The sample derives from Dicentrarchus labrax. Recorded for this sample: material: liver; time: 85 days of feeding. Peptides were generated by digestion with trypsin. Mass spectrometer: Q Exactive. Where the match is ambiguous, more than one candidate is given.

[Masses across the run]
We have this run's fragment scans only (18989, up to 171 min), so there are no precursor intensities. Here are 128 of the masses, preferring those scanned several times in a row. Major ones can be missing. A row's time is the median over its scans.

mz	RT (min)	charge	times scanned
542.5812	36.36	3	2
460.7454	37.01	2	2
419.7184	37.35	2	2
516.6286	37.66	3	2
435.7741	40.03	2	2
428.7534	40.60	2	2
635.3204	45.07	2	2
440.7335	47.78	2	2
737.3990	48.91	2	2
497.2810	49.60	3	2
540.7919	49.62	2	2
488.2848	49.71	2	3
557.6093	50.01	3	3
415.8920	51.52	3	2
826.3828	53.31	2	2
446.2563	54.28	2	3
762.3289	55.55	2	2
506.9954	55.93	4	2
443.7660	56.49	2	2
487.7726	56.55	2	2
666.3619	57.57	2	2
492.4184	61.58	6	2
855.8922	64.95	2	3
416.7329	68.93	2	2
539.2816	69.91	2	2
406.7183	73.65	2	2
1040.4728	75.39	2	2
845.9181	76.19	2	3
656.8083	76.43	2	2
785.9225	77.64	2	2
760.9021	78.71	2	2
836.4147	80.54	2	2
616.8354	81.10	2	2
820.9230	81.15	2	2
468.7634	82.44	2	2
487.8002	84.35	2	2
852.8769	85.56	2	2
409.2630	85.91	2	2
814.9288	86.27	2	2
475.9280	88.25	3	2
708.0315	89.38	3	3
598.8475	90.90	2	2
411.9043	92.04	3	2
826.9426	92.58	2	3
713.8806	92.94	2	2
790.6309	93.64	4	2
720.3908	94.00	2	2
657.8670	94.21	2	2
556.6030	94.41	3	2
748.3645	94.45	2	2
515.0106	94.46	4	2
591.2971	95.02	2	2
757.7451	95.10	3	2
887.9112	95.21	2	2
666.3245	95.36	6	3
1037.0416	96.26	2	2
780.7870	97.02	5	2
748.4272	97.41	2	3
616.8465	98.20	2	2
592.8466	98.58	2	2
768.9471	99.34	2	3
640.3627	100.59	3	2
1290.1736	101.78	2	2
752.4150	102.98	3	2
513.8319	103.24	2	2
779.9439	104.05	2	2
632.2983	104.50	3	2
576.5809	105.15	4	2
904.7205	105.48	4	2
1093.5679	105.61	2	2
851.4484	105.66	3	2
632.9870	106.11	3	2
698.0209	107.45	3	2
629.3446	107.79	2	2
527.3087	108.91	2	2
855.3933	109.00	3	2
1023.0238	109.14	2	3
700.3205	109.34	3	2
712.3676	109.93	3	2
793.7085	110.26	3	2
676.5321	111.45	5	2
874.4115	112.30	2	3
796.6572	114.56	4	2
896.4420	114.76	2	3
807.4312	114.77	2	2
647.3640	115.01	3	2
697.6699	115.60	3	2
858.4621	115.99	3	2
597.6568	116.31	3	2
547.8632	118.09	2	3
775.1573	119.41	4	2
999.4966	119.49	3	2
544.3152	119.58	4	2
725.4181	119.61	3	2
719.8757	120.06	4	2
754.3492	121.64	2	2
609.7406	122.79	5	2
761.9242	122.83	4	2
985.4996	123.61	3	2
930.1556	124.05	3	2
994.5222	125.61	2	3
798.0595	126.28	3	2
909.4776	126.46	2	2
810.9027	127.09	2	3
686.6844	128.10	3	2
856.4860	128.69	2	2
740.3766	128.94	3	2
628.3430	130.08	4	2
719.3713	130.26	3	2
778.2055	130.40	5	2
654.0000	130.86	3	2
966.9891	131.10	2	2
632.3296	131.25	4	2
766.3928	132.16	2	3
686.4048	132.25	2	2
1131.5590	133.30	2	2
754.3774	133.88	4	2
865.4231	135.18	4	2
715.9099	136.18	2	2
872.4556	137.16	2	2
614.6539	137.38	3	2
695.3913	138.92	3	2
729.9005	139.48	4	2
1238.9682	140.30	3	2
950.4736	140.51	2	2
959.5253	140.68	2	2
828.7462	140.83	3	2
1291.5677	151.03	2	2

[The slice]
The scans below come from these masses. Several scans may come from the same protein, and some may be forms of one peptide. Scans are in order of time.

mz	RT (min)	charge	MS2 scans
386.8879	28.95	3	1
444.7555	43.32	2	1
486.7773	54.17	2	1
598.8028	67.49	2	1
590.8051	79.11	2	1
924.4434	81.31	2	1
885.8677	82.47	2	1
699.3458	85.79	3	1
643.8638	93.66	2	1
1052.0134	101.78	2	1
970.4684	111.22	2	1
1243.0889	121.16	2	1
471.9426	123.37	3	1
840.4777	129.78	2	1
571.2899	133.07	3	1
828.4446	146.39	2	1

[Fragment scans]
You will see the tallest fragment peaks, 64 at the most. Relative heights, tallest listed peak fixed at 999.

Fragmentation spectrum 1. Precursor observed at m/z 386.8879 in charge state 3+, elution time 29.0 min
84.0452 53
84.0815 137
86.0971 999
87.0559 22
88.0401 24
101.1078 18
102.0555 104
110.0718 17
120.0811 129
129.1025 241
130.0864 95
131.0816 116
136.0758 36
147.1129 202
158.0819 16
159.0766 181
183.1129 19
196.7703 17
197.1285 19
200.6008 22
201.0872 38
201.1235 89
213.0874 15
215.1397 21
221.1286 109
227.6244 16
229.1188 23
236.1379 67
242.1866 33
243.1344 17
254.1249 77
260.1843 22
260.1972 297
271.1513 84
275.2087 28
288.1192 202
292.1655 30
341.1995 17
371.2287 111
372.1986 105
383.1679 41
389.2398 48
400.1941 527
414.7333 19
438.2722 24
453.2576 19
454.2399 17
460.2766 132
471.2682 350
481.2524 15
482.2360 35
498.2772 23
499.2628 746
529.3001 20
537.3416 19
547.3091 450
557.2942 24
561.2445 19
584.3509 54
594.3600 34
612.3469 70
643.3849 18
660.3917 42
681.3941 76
Top hit: NREVLSAELK
How sure: 99%
Annotated peaks: 86.0971 = L/I immonium; 499.2628 = b4; 400.1941 = b3; 547.3091 = y5; 471.2682 = a4; 260.1972 = y2; 129.1025 = y1-18; 147.1129 = y1; 288.1192 = internal SAE; 159.0766 = internal SA; 84.0815 = K-17 immonium; 460.2766 = y4; 131.0816 = internal SA-28; 371.2287 = y3-18; 372.1986 = a3; 102.0555 = E immonium; 130.0864 = y1-17; 201.1235 = internal LS; 271.1513 = b2; 254.1249 = b2-17; 612.3469 = b5; 584.3509 = a5; 84.0452 = E-18 immonium; 389.2398 = y3; 660.3917 = y6; 383.1679 = b3-17; 201.0872 = internal AE; 482.2360 = b4-17; 242.1866 = y2-18; 229.1188 = internal EV; 87.0559 = a1; 200.6008 = b3^2+; 215.1397 = internal EL-28; 529.3001 = y5-18; 183.1129 = internal LS-18; 101.1078 = K immonium; 243.1344 = internal EL; 481.2524 = b4-18

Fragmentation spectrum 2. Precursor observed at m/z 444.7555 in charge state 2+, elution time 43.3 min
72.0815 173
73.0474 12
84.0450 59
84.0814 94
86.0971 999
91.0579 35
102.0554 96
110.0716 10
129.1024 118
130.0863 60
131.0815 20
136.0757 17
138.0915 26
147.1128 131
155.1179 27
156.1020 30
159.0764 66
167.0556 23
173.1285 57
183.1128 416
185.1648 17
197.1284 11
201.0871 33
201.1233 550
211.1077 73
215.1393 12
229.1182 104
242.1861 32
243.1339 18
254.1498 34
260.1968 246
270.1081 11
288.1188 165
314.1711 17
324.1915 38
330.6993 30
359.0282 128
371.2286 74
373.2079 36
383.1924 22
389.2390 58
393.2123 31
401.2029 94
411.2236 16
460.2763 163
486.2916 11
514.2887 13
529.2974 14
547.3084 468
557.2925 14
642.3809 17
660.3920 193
Compared with scan 1, the neutral mass is about 270.15 Da lighter. Recurring here: scan 1's y1, y2, y3, y4, y5 and y6. Shifted by that mass: that scan's b4 to 229.1182 (b2 here).
Top hit: EVLSAELK
How sure: 99%
Annotated peaks: 86.0971 = L/I immonium; 201.1233 = a2; 547.3084 = y5; 260.1968 = y2; 660.3920 = y6; 72.0815 = V immonium; 288.1188 = internal SAE; 460.2763 = y4; 147.1128 = y1; 129.1024 = y1-18; 229.1182 = b2; 102.0554 = a1; 401.2029 = internal LSAE; 84.0814 = K-17 immonium; 371.2286 = y3-18; 211.1077 = b2-18; 159.0764 = internal SA; 130.0863 = y1-17; 84.0450 = E-18 immonium; 389.2390 = y3; 324.1915 = b3-18; 201.0871 = internal AE; 242.1861 = y2-18; 330.6993 = y6^2+; 131.0815 = internal SA-28; 243.1339 = internal EL; 314.1711 = internal AEL; 642.3809 = y6-18; 411.2236 = b4-18; 529.2974 = y5-18; 215.1393 = internal EL-28; 270.1081 = internal SAE-18

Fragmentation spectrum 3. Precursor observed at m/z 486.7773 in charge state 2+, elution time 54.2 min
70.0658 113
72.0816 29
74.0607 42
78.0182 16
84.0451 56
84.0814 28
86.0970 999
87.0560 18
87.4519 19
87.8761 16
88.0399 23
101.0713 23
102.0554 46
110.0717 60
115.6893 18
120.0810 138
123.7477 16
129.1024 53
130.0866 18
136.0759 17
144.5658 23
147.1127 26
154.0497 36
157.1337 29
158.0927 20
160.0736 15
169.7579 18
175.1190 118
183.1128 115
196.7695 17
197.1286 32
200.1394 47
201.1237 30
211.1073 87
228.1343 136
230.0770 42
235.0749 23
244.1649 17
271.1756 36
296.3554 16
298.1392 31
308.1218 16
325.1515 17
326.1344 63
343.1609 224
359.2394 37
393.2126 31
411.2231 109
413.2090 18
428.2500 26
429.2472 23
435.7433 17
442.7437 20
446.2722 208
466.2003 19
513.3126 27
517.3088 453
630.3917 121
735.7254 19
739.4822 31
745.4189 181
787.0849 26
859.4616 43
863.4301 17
Top hit: LNDLASAIR
How sure: 99%
Annotated peaks: 86.0970 = L/I immonium; 517.3088 = y5; 343.1609 = b3; 446.2722 = y4; 745.4189 = y7; 228.1343 = b2; 630.3917 = y6; 175.1190 = y1; 211.1073 = b2-17; 326.1344 = b3-17; 200.1394 = a2; 859.4616 = y8; 230.0770 = internal ND; 359.2394 = y3; 271.1756 = y2-17; 88.0399 = D immonium; 429.2472 = y4-17; 158.0927 = y1-17; 87.0560 = N immonium; 325.1515 = b3-18

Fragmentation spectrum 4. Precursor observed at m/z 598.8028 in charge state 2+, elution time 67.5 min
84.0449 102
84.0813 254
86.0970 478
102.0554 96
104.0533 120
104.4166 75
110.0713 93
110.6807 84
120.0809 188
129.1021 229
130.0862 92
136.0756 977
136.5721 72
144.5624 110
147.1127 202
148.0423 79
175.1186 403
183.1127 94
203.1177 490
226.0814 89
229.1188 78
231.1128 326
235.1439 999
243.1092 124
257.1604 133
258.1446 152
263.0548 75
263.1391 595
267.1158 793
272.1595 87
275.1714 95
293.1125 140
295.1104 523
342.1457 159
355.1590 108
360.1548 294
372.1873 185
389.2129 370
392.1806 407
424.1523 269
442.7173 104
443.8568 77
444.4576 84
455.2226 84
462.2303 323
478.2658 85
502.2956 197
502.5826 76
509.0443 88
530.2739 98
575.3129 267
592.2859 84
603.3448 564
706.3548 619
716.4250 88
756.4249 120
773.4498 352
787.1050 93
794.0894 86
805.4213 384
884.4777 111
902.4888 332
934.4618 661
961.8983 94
Top hit: M[Oxidation]FEGLTLNQK
How sure: 99%
Annotated peaks: 267.1158 = a2; 603.3448 = y5; 295.1104 = b2; 86.0970 = L/I immonium; 389.2129 = y3; 773.4498 = y7; 902.4888 = y8; 231.1128 = b2-64; 360.1548 = b3-64; 424.1523 = b3; 84.0813 = K-17 immonium; 129.1021 = y1-18; 147.1127 = y1; 502.2956 = y4; 120.0809 = F immonium; 372.1873 = y3-17; 258.1446 = y2-17; 257.1604 = y2-18; 104.0533 = M immonium; 756.4249 = y7-17; 884.4777 = y8-18; 84.0449 = E-18 immonium; 102.0554 = E immonium; 275.1714 = y2; 130.0862 = y1-17; 716.4250 = y6; 272.1595 = internal GLT

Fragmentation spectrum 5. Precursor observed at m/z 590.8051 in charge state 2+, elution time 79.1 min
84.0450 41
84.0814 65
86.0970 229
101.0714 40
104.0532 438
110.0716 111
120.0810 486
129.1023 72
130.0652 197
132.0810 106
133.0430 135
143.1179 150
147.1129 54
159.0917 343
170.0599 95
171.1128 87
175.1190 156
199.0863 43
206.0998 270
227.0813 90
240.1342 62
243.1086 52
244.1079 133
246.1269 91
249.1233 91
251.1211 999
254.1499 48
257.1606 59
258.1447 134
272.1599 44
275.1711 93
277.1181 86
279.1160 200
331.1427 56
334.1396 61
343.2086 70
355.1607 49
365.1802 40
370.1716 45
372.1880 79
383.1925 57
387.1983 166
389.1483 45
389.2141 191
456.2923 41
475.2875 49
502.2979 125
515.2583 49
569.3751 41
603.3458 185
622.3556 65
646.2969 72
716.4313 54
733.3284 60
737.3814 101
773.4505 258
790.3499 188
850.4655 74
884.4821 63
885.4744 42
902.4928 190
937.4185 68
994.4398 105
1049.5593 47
Against scan 4, the neutral mass is about 16.00 Da lighter. The peaks in common include scan 4's y1, y2, y3, y4, y5, y6, y7 and y8. Moved by the same mass: that scan's b2 to 279.1160.
Top hit: MFEGLTLNQK
How sure: 99%
Annotated peaks: 251.1211 = a2; 120.0810 = F immonium; 104.0532 = M immonium; 773.4505 = y7; 86.0970 = L/I immonium; 279.1160 = b2; 389.2141 = y3; 902.4928 = y8; 603.3458 = y5; 143.1179 = internal GL-28; 258.1447 = y2-17; 502.2979 = y4; 275.1711 = y2; 249.1233 = internal FE-28; 171.1128 = internal GL; 277.1181 = internal FE; 372.1880 = y3-17; 129.1023 = y1-18; 84.0814 = K-17 immonium; 884.4821 = y8-18; 334.1396 = internal FEG; 257.1606 = y2-18; 147.1129 = y1; 716.4313 = y6; 243.1086 = internal NQ; 254.1499 = internal GLT-18; 1049.5593 = y9; 272.1599 = internal GLT; 885.4744 = y8-17; 84.0450 = E-18 immonium; 101.0714 = Q immonium

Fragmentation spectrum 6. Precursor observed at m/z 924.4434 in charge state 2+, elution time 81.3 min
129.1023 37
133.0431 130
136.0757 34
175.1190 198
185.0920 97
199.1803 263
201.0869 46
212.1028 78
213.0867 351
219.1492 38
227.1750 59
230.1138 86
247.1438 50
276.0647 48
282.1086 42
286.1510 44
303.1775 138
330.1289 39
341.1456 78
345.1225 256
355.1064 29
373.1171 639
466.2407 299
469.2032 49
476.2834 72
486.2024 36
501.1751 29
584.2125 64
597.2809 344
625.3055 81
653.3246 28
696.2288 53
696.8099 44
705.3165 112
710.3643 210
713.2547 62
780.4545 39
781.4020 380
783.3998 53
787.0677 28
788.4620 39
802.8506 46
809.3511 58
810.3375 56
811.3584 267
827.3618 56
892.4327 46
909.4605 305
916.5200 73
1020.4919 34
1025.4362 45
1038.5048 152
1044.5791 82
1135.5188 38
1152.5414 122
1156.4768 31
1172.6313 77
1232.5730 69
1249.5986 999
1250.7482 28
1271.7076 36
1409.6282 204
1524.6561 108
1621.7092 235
Top hit: LIPDC[Carbamidomethyl]PNEQALMYQR
How sure: 99%
Annotated peaks: 1249.5986 = y10; 373.1171 = internal PDC[Carbamidomethyl]; 781.4020 = y6; 213.0867 = internal PD; 597.2809 = y4; 909.4605 = y7; 466.2407 = y3; 811.3584 = y13^2+; 199.1803 = a2; 1621.7092 = y13; 710.3643 = y5; 1409.6282 = y11; 175.1190 = y1; 1038.5048 = y8; 303.1775 = y2; 133.0431 = C(cam) immonium; 1152.5414 = y9; 705.3165 = y11^2+; 1524.6561 = y12; 185.0920 = internal PD-28; 625.3055 = y10^2+; 212.1028 = internal PN; 341.1456 = internal PNE; 1232.5730 = y10-17; 584.2125 = internal PDC[Carbamidomethyl]PN; 713.2547 = internal PDC[Carbamidomethyl]PNE; 227.1750 = b2; 469.2032 = internal PNEQ; 276.0647 = internal DC[Carbamidomethyl]; 892.4327 = y7-17; 802.8506 = y13-17^2+; 286.1510 = y2-17; 696.8099 = y11-17^2+; 1135.5188 = y9-17; 486.2024 = internal IPDC[Carbamidomethyl]; 136.0757 = Y immonium; 1020.4919 = y8-18; 501.1751 = internal C[Carbamidomethyl]PNE; 653.3246 = internal PNEQAL

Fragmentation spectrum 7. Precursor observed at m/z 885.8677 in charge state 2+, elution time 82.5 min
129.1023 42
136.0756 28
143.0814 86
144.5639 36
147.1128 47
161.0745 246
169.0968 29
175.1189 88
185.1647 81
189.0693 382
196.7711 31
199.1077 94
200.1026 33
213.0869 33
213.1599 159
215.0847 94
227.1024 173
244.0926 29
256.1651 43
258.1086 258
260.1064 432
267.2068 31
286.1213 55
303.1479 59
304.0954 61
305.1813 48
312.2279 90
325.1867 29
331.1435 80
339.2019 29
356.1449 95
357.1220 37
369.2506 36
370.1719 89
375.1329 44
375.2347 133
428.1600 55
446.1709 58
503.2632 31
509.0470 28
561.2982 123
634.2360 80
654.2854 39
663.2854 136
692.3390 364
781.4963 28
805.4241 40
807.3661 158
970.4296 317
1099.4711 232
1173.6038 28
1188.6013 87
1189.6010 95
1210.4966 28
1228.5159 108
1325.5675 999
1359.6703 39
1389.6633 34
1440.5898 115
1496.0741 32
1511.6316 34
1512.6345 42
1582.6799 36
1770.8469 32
Top hit: GMAADPEEYDMGELSR
How sure: 99%
Annotated peaks: 1325.5675 = y11; 260.1064 = b3; 189.0693 = b2; 692.3390 = y6; 970.4296 = y8; 258.1086 = internal AAD; 161.0745 = a2; 1099.4711 = y9; 227.1024 = internal PE; 807.3661 = y7; 663.2854 = y11^2+; 375.2347 = y3; 561.2982 = y5; 1440.5898 = y12; 1228.5159 = y10; 356.1449 = internal PEE; 199.1077 = internal PE-28; 175.1189 = y1; 143.0814 = internal AA; 331.1435 = b4; 634.2360 = internal PEEYD; 304.0954 = internal DMG; 303.1479 = a4; 446.1709 = b5; 428.1600 = b5-18; 1512.6345 = y13 isotope; 654.2854 = y11-18^2+; 1582.6799 = y14; 1511.6316 = y13; 213.0869 = internal DP; 1210.4966 = y10-18; 136.0756 = Y immonium

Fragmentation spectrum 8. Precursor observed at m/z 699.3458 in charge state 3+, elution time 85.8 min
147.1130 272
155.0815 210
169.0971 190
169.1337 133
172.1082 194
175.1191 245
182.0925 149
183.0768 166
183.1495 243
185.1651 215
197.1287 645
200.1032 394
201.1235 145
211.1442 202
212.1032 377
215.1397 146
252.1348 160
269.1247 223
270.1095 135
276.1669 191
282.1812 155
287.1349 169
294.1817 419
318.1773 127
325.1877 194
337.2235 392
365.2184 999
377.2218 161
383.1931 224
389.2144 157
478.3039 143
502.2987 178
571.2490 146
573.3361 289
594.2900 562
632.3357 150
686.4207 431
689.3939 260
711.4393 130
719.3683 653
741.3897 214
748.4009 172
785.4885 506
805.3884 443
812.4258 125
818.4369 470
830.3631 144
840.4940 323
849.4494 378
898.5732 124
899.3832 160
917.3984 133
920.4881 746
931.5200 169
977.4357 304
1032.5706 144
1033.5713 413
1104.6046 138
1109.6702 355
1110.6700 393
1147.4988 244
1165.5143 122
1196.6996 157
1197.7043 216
Top hit: RDSPDTASSFTLVSSELQR
How sure: 99%
Annotated peaks: 719.3683 = y6; 818.4369 = y7; 175.1191 = y1; 1147.4988 = b11-18; 931.5200 = y8; 899.3832 = b9-18; 632.3357 = y5; 571.2490 = b5; 1032.5706 = y9; 830.3631 = b8; 917.3984 = b9; 1165.5143 = b11
Looks chimeric with: QASPNIVIALAGNK, 2+, precursor 698.40. Ions: 147.1130 = y1; 200.1032 = b2; 287.1349 = b3; 318.1773 = y3; 389.2144 = y4; 502.2987 = y5; 573.3361 = y6; 686.4207 = y7; 785.4885 = y8; 898.5732 = y9; 1109.6702 = y11; 1196.6996 = y12

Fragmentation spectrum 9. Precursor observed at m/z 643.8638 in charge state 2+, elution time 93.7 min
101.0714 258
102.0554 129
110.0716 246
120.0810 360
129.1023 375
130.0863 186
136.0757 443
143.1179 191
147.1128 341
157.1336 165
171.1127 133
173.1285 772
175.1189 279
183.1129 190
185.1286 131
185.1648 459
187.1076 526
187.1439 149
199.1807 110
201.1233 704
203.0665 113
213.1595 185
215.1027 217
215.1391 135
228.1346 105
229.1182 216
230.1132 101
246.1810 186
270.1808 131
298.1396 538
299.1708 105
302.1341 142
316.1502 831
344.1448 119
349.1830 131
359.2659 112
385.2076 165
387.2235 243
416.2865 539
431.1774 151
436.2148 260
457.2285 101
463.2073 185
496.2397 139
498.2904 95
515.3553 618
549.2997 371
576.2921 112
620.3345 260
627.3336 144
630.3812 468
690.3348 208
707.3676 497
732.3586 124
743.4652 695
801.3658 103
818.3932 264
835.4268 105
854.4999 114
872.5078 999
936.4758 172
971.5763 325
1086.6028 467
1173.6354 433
Top hit: ISDVELDVGLVK
How sure: 99%
Annotated peaks: 872.5078 = y8; 316.1502 = b3; 173.1285 = a2; 201.1233 = b2; 743.4652 = y7; 515.3553 = y5; 416.2865 = y4; 298.1396 = b3-18; 187.1076 = internal DV-28; 630.3812 = y6; 1086.6028 = y10; 185.1648 = internal LV-28; 1173.6354 = y11; 129.1023 = y1-18; 147.1128 = y1; 971.5763 = y9; 215.1027 = internal DV; 229.1182 = internal VE; 143.1179 = internal GL-28; 183.1129 = b2-18; 130.0863 = y1-17; 246.1810 = y2; 213.1595 = internal LV; 385.2076 = internal LDVG; 431.1774 = internal SDVE; 302.1341 = internal SDV; 171.1127 = internal GL; 270.1808 = internal VGL; 102.0554 = E immonium; 344.1448 = internal DVE; 854.4999 = y8-18; 203.0665 = internal SD; 359.2659 = y3; 457.2285 = internal DVEL

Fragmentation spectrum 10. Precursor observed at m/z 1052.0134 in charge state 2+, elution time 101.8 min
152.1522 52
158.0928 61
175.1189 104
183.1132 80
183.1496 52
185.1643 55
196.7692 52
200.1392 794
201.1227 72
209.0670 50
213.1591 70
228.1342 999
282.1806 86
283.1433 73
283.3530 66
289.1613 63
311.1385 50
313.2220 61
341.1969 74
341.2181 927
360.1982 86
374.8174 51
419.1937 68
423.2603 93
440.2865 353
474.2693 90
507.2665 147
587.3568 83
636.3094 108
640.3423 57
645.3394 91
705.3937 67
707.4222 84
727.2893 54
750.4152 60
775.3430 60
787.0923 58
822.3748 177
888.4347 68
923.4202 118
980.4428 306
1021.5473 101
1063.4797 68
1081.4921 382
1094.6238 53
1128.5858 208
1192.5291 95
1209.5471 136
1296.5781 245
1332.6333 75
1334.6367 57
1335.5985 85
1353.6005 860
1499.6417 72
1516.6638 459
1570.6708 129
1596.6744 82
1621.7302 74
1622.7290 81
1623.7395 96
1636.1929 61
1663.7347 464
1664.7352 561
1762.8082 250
Top hit: NIIVFYGSQTGTGEEFANR
How sure: 99%
Annotated peaks: 228.1342 = b2; 341.2181 = b3; 1353.6005 = y13; 200.1392 = a2; 1664.7352 = y15 isotope; 1663.7347 = y15; 1516.6638 = y14; 1081.4921 = y10; 440.2865 = b4; 980.4428 = y9; 1762.8082 = y16; 1296.5781 = y12; 822.3748 = y7; 507.2665 = y4; 1209.5471 = y11; 923.4202 = y8; 636.3094 = y5; 175.1189 = y1; 1192.5291 = y11-17; 423.2603 = b4-17; 360.1982 = y3; 1335.5985 = y13-18; 587.3568 = b5; 283.1433 = internal FY-28; 1499.6417 = y14-17; 213.1591 = internal IV; 1063.4797 = y10-18; 289.1613 = y2; 313.2220 = a3; 158.0928 = y1-17; 750.4152 = b6; 185.1643 = internal IV-28; 311.1385 = internal FY

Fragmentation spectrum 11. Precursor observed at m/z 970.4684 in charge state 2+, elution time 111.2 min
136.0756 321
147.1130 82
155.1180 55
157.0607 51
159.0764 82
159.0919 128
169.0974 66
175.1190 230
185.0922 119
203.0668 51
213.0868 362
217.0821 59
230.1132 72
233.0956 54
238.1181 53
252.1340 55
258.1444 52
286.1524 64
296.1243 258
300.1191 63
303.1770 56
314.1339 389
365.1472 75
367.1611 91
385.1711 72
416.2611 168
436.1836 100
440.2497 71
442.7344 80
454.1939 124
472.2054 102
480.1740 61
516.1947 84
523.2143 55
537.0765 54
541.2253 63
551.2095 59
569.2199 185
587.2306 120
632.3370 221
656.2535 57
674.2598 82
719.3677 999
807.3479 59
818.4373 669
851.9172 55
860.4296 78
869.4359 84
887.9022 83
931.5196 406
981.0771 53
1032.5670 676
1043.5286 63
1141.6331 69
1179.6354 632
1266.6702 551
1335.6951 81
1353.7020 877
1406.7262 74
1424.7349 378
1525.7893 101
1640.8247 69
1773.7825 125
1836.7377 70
Against scan 8, the neutral mass is about 156.09 Da lighter. Recurring here: that scan's y1, y5, y6, y7, y8 and y9. Moved by the same mass: scan 8's b8 to 674.2598 (b7 here).
Top hit: DSPDTASSFTLVSSELQR
How sure: 99%
Annotated peaks: 719.3677 = y6; 1353.7020 = y12; 1032.5670 = y9; 818.4373 = y7; 1179.6354 = y10; 1266.6702 = y11; 931.5196 = y8; 314.1339 = internal PDT; 1424.7349 = y13; 213.0868 = internal PD; 296.1243 = internal PDT-18; 175.1190 = y1; 632.3370 = y5; 569.2199 = b6-18; 416.2611 = y3; 587.2306 = b6; 185.0922 = internal SP; 472.2054 = internal PDTAS; 1525.7893 = y14; 869.4359 = y16^2+; 516.1947 = b5; 159.0764 = internal AS; 674.2598 = b7; 1335.6951 = y12-18; 860.4296 = y16-18^2+; 1406.7262 = y13-18; 385.1711 = internal PDTA; 1640.8247 = y15; 286.1524 = y2-17; 300.1191 = b3; 217.0821 = internal DT; 656.2535 = b7-18; 303.1770 = y2; 203.0668 = b2

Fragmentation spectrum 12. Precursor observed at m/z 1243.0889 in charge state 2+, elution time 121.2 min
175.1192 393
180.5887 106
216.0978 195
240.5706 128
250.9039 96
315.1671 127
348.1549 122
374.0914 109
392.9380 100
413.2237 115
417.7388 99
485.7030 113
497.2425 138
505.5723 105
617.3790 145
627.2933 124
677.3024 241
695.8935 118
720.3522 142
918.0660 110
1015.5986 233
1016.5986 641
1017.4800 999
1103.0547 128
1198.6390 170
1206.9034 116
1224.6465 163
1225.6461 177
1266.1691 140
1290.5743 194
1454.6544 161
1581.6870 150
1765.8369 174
Top hit: TNVLYELAQYASDPKDQENMR
How sure: 90%
Annotated peaks: 1017.4800 = y8; 175.1192 = y1; 677.3024 = y5; 216.0978 = b2; 1290.5743 = y11; 1765.8369 = y15; 1581.6870 = y13; 720.3522 = b6; 315.1671 = b3

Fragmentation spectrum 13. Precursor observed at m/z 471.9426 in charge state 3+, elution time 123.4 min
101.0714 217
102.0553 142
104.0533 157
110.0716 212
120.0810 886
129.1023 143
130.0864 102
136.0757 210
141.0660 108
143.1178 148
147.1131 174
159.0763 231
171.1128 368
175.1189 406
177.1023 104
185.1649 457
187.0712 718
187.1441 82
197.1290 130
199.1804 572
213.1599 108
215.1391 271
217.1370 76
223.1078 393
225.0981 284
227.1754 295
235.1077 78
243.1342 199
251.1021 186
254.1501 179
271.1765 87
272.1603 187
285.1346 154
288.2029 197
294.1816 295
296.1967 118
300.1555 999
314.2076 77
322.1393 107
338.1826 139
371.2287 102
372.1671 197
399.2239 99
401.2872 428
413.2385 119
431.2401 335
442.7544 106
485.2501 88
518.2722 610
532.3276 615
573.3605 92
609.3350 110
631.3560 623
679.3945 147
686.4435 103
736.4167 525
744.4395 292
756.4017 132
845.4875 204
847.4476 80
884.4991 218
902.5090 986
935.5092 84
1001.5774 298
Top hit: IGELVGTLLSHFK
How sure: 99%
Annotated peaks: 300.1555 = b3; 902.5090 = y8; 120.0810 = F immonium; 187.0712 = internal GE; 631.3560 = y5; 518.2722 = y4; 199.1804 = internal LL-28; 185.1649 = internal LV-28; 171.1128 = b2; 431.2401 = y3; 1001.5774 = y9; 294.1816 = y2; 227.1754 = internal LL; 744.4395 = y6; 225.0981 = internal SH; 215.1391 = internal TL; 159.0763 = internal GT; 884.4991 = y8-18; 110.0716 = H immonium; 845.4875 = y7; 243.1342 = internal EL; 372.1671 = internal SHF; 272.1603 = a3; 147.1131 = y1; 285.1346 = internal HF; 143.1178 = a2; 129.1023 = y1-18; 102.0553 = E immonium; 338.1826 = internal LSH; 197.1290 = internal TL-18; 413.2385 = b4; 296.1967 = internal LLS-18; 213.1599 = internal LV; 141.0660 = internal GT-18; 442.7544 = y8-18^2+; 371.2287 = internal LVGT; 130.0864 = y1-17; 399.2239 = internal GELV; 485.2501 = internal LSHF; 187.1441 = internal TL-28; 314.2076 = internal LLS

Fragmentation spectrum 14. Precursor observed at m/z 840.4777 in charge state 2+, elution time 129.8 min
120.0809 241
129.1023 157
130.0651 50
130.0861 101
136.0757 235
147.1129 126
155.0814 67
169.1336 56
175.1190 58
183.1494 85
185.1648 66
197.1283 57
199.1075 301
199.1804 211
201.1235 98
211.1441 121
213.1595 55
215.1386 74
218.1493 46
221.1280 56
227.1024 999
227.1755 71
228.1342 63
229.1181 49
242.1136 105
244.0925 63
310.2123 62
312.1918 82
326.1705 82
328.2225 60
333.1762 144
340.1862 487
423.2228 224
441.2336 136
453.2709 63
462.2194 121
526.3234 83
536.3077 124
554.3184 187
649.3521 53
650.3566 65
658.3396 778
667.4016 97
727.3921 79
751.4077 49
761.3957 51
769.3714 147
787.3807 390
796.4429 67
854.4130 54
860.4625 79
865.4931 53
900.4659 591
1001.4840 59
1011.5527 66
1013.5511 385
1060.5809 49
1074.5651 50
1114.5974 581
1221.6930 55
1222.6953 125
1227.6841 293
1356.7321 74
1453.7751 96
Top hit: LLPEITLLEPVEGEK
How sure: 99%
Annotated peaks: 227.1024 = internal PE; 658.3396 = y6; 900.4659 = y8; 1114.5974 = y10; 340.1862 = internal LPE; 787.3807 = y7; 1013.5511 = y9; 199.1075 = internal PE-28; 1227.6841 = y11; 199.1804 = a2; 554.3184 = internal PEITL; 129.1023 = y1-18; 769.3714 = y7-18; 333.1762 = y3; 441.2336 = internal PEIT; 147.1129 = y1; 211.1441 = internal LP; 462.2194 = y4; 130.0861 = y1-17; 201.1235 = internal VE-28; 667.4016 = b6; 1453.7751 = y13; 183.1494 = internal LP-28; 326.1705 = internal EPV; 727.3921 = y13^2+; 215.1386 = internal IT; 1356.7321 = y12; 227.1755 = b2; 453.2709 = b4; 310.2123 = internal ITL-18; 328.2225 = internal ITL; 197.1283 = internal PV; 169.1336 = internal PV-28; 229.1181 = internal VE

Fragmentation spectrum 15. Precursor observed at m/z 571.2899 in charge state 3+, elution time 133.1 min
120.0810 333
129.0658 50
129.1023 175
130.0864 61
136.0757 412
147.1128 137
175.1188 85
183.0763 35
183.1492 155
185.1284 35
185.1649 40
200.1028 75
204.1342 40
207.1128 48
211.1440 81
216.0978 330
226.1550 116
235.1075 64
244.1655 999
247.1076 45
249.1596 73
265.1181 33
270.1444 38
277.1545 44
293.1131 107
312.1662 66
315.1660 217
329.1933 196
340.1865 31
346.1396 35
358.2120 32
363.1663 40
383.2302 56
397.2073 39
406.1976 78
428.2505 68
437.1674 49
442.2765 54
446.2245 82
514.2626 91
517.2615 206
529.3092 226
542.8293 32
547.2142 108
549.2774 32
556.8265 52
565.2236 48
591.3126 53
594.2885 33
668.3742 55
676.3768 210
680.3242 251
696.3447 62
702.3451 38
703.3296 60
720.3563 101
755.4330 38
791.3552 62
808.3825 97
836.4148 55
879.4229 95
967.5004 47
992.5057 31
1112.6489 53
Compared with scan 12, this peptide measures about 773.32 Da lighter. Shared peaks include that scan's b2, b3 and b6. Moved by the same mass: scan 12's y8 to 244.1655 (y2 here), y11 to 517.2615 (y5 here), y13 to 808.3825 (y7 here), y15 to 992.5057 (y9 here).
Top hit: TNVLYELAQYASDPK
How sure: 99%
Annotated peaks: 244.1655 = y2; 136.0757 = Y immonium; 216.0978 = b2; 680.3242 = y6; 315.1660 = b3; 517.2615 = y5; 129.1023 = y1-18; 147.1128 = y1; 226.1550 = y2-18; 293.1131 = internal YE; 720.3563 = b6; 808.3825 = y7; 879.4229 = y8; 446.2245 = y4; 406.1976 = internal LYE; 200.1028 = internal AQ; 249.1596 = internal LY-28; 428.2505 = b4; 235.1075 = internal YA; 791.3552 = y7-17; 130.0864 = y1-17; 703.3296 = b6-17; 591.3126 = b5; 437.1674 = internal YASD; 207.1128 = internal YA-28; 277.1545 = internal LY; 363.1663 = internal AQY; 702.3451 = b6-18; 185.1284 = internal LA; 265.1181 = internal YE-28; 992.5057 = y9

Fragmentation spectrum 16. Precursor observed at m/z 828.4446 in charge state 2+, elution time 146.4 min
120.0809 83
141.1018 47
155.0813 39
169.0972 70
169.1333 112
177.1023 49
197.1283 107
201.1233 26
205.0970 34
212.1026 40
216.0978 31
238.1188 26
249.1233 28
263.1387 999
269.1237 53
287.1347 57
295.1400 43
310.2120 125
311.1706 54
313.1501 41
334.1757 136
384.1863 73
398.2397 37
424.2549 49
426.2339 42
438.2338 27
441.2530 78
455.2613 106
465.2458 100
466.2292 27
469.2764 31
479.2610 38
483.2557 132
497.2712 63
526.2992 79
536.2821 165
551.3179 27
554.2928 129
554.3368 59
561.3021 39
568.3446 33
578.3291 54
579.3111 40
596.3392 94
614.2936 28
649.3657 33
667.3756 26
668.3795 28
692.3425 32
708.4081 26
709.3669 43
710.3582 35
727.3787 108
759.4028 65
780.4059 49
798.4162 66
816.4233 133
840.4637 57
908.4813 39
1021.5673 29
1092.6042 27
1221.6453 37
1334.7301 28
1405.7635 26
Top hit: ATNPVIMIGPGTGIAPF
How sure: 99%
Annotated peaks: 263.1387 = y2; 334.1757 = y3; 816.4233 = y9; 483.2557 = b5; 310.2120 = internal PVI; 169.1333 = internal PV-28; 727.3787 = b7; 197.1283 = internal PV; 455.2613 = a5; 465.2458 = b5-18; 596.3392 = b6; 120.0809 = F immonium; 441.2530 = internal PVIM; 384.1863 = b4; 169.0972 = internal AP; 798.4162 = y9-18; 759.4028 = y8; 497.2712 = internal PGTGIA; 554.3368 = internal PVIMI; 840.4637 = b8; 287.1347 = b3; 578.3291 = b6-18; 311.1706 = internal NPV; 269.1237 = b3-18; 424.2549 = internal NPVI; 141.1018 = internal AP-28; 295.1400 = internal TNP-18; 709.3669 = b7-18; 426.2339 = internal PGTGI; 313.1501 = internal TNP; 212.1026 = internal NP; 579.3111 = b6-17; 155.0813 = b2-18; 710.3582 = b7-17; 568.3446 = a6; 216.0978 = internal TN; 466.2292 = b5-17

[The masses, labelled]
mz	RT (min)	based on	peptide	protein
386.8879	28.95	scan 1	NREVLSAELK	Glutathione S-transferase rho (A0A8P4G7K0)
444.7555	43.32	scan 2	EVLSAELK	Glutathione S-transferase rho (A0A8P4G7K0)
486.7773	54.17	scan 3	LNDLASAIR	Cytochrome c oxidase subunit 5A, mitochondrial (A0A8C4NX19)
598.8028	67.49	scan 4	M[Oxidation]FEGLTLNQK	Glutathione S-transferase rho (A0A8P4G7K0)
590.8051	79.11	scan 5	MFEGLTLNQK	Glutathione S-transferase rho (A0A8P4G7K0)
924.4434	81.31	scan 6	LIPDC[Carbamidomethyl]PNEQALMYQR	Glutathione S-transferase rho (A0A8P4G7K0)
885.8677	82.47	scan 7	GMAADPEEYDMGELSR	POR
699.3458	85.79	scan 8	RDSPDTASSFTLVSSELQR	Unconventional myosin-Id (A0A8P4KMM1)
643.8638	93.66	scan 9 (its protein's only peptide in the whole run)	ISDVELDVGLVK	EMILIN-1 (A0A8C4HRE7) (rests on one peptide)
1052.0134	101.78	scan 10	NIIVFYGSQTGTGEEFANR	POR
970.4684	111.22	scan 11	DSPDTASSFTLVSSELQR	Unconventional myosin-Id (A0A8P4KMM1)
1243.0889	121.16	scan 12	TNVLYELAQYASDPKDQENMR	POR
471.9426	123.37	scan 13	IGELVGTLLSHFK	Unconventional myosin-Id (A0A8P4KMM1)
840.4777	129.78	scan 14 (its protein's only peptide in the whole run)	LLPEITLLEPVEGEK	DNA-directed RNA polymerases I and III subunit RPAC1 (A0A8C4IJV4) (rests on one peptide)
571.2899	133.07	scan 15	TNVLYELAQYASDPK	POR
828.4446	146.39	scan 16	ATNPVIMIGPGTGIAPF	POR

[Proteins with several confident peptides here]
- Scans 1, 2, 4, 5 and 6: 4 peptides of Glutathione S-transferase rho (A0A8P4G7K0). These scans cover residues 66-90 and 114-123 of its 203 residues.
- Scans 7, 10, 12, 15 and 16: 5 peptides of NADPH--cytochrome P450 reductase (POR, A0A8C4E776). These scans cover residues 82-100, 112-127, 387-407 and 527-543 of its 681 residues.
- Scans 8, 11 and 13: 3 peptides of Unconventional myosin-Id (A0A8P4KMM1). These scans cover residues 818-836 and 928-940 of its 992 residues.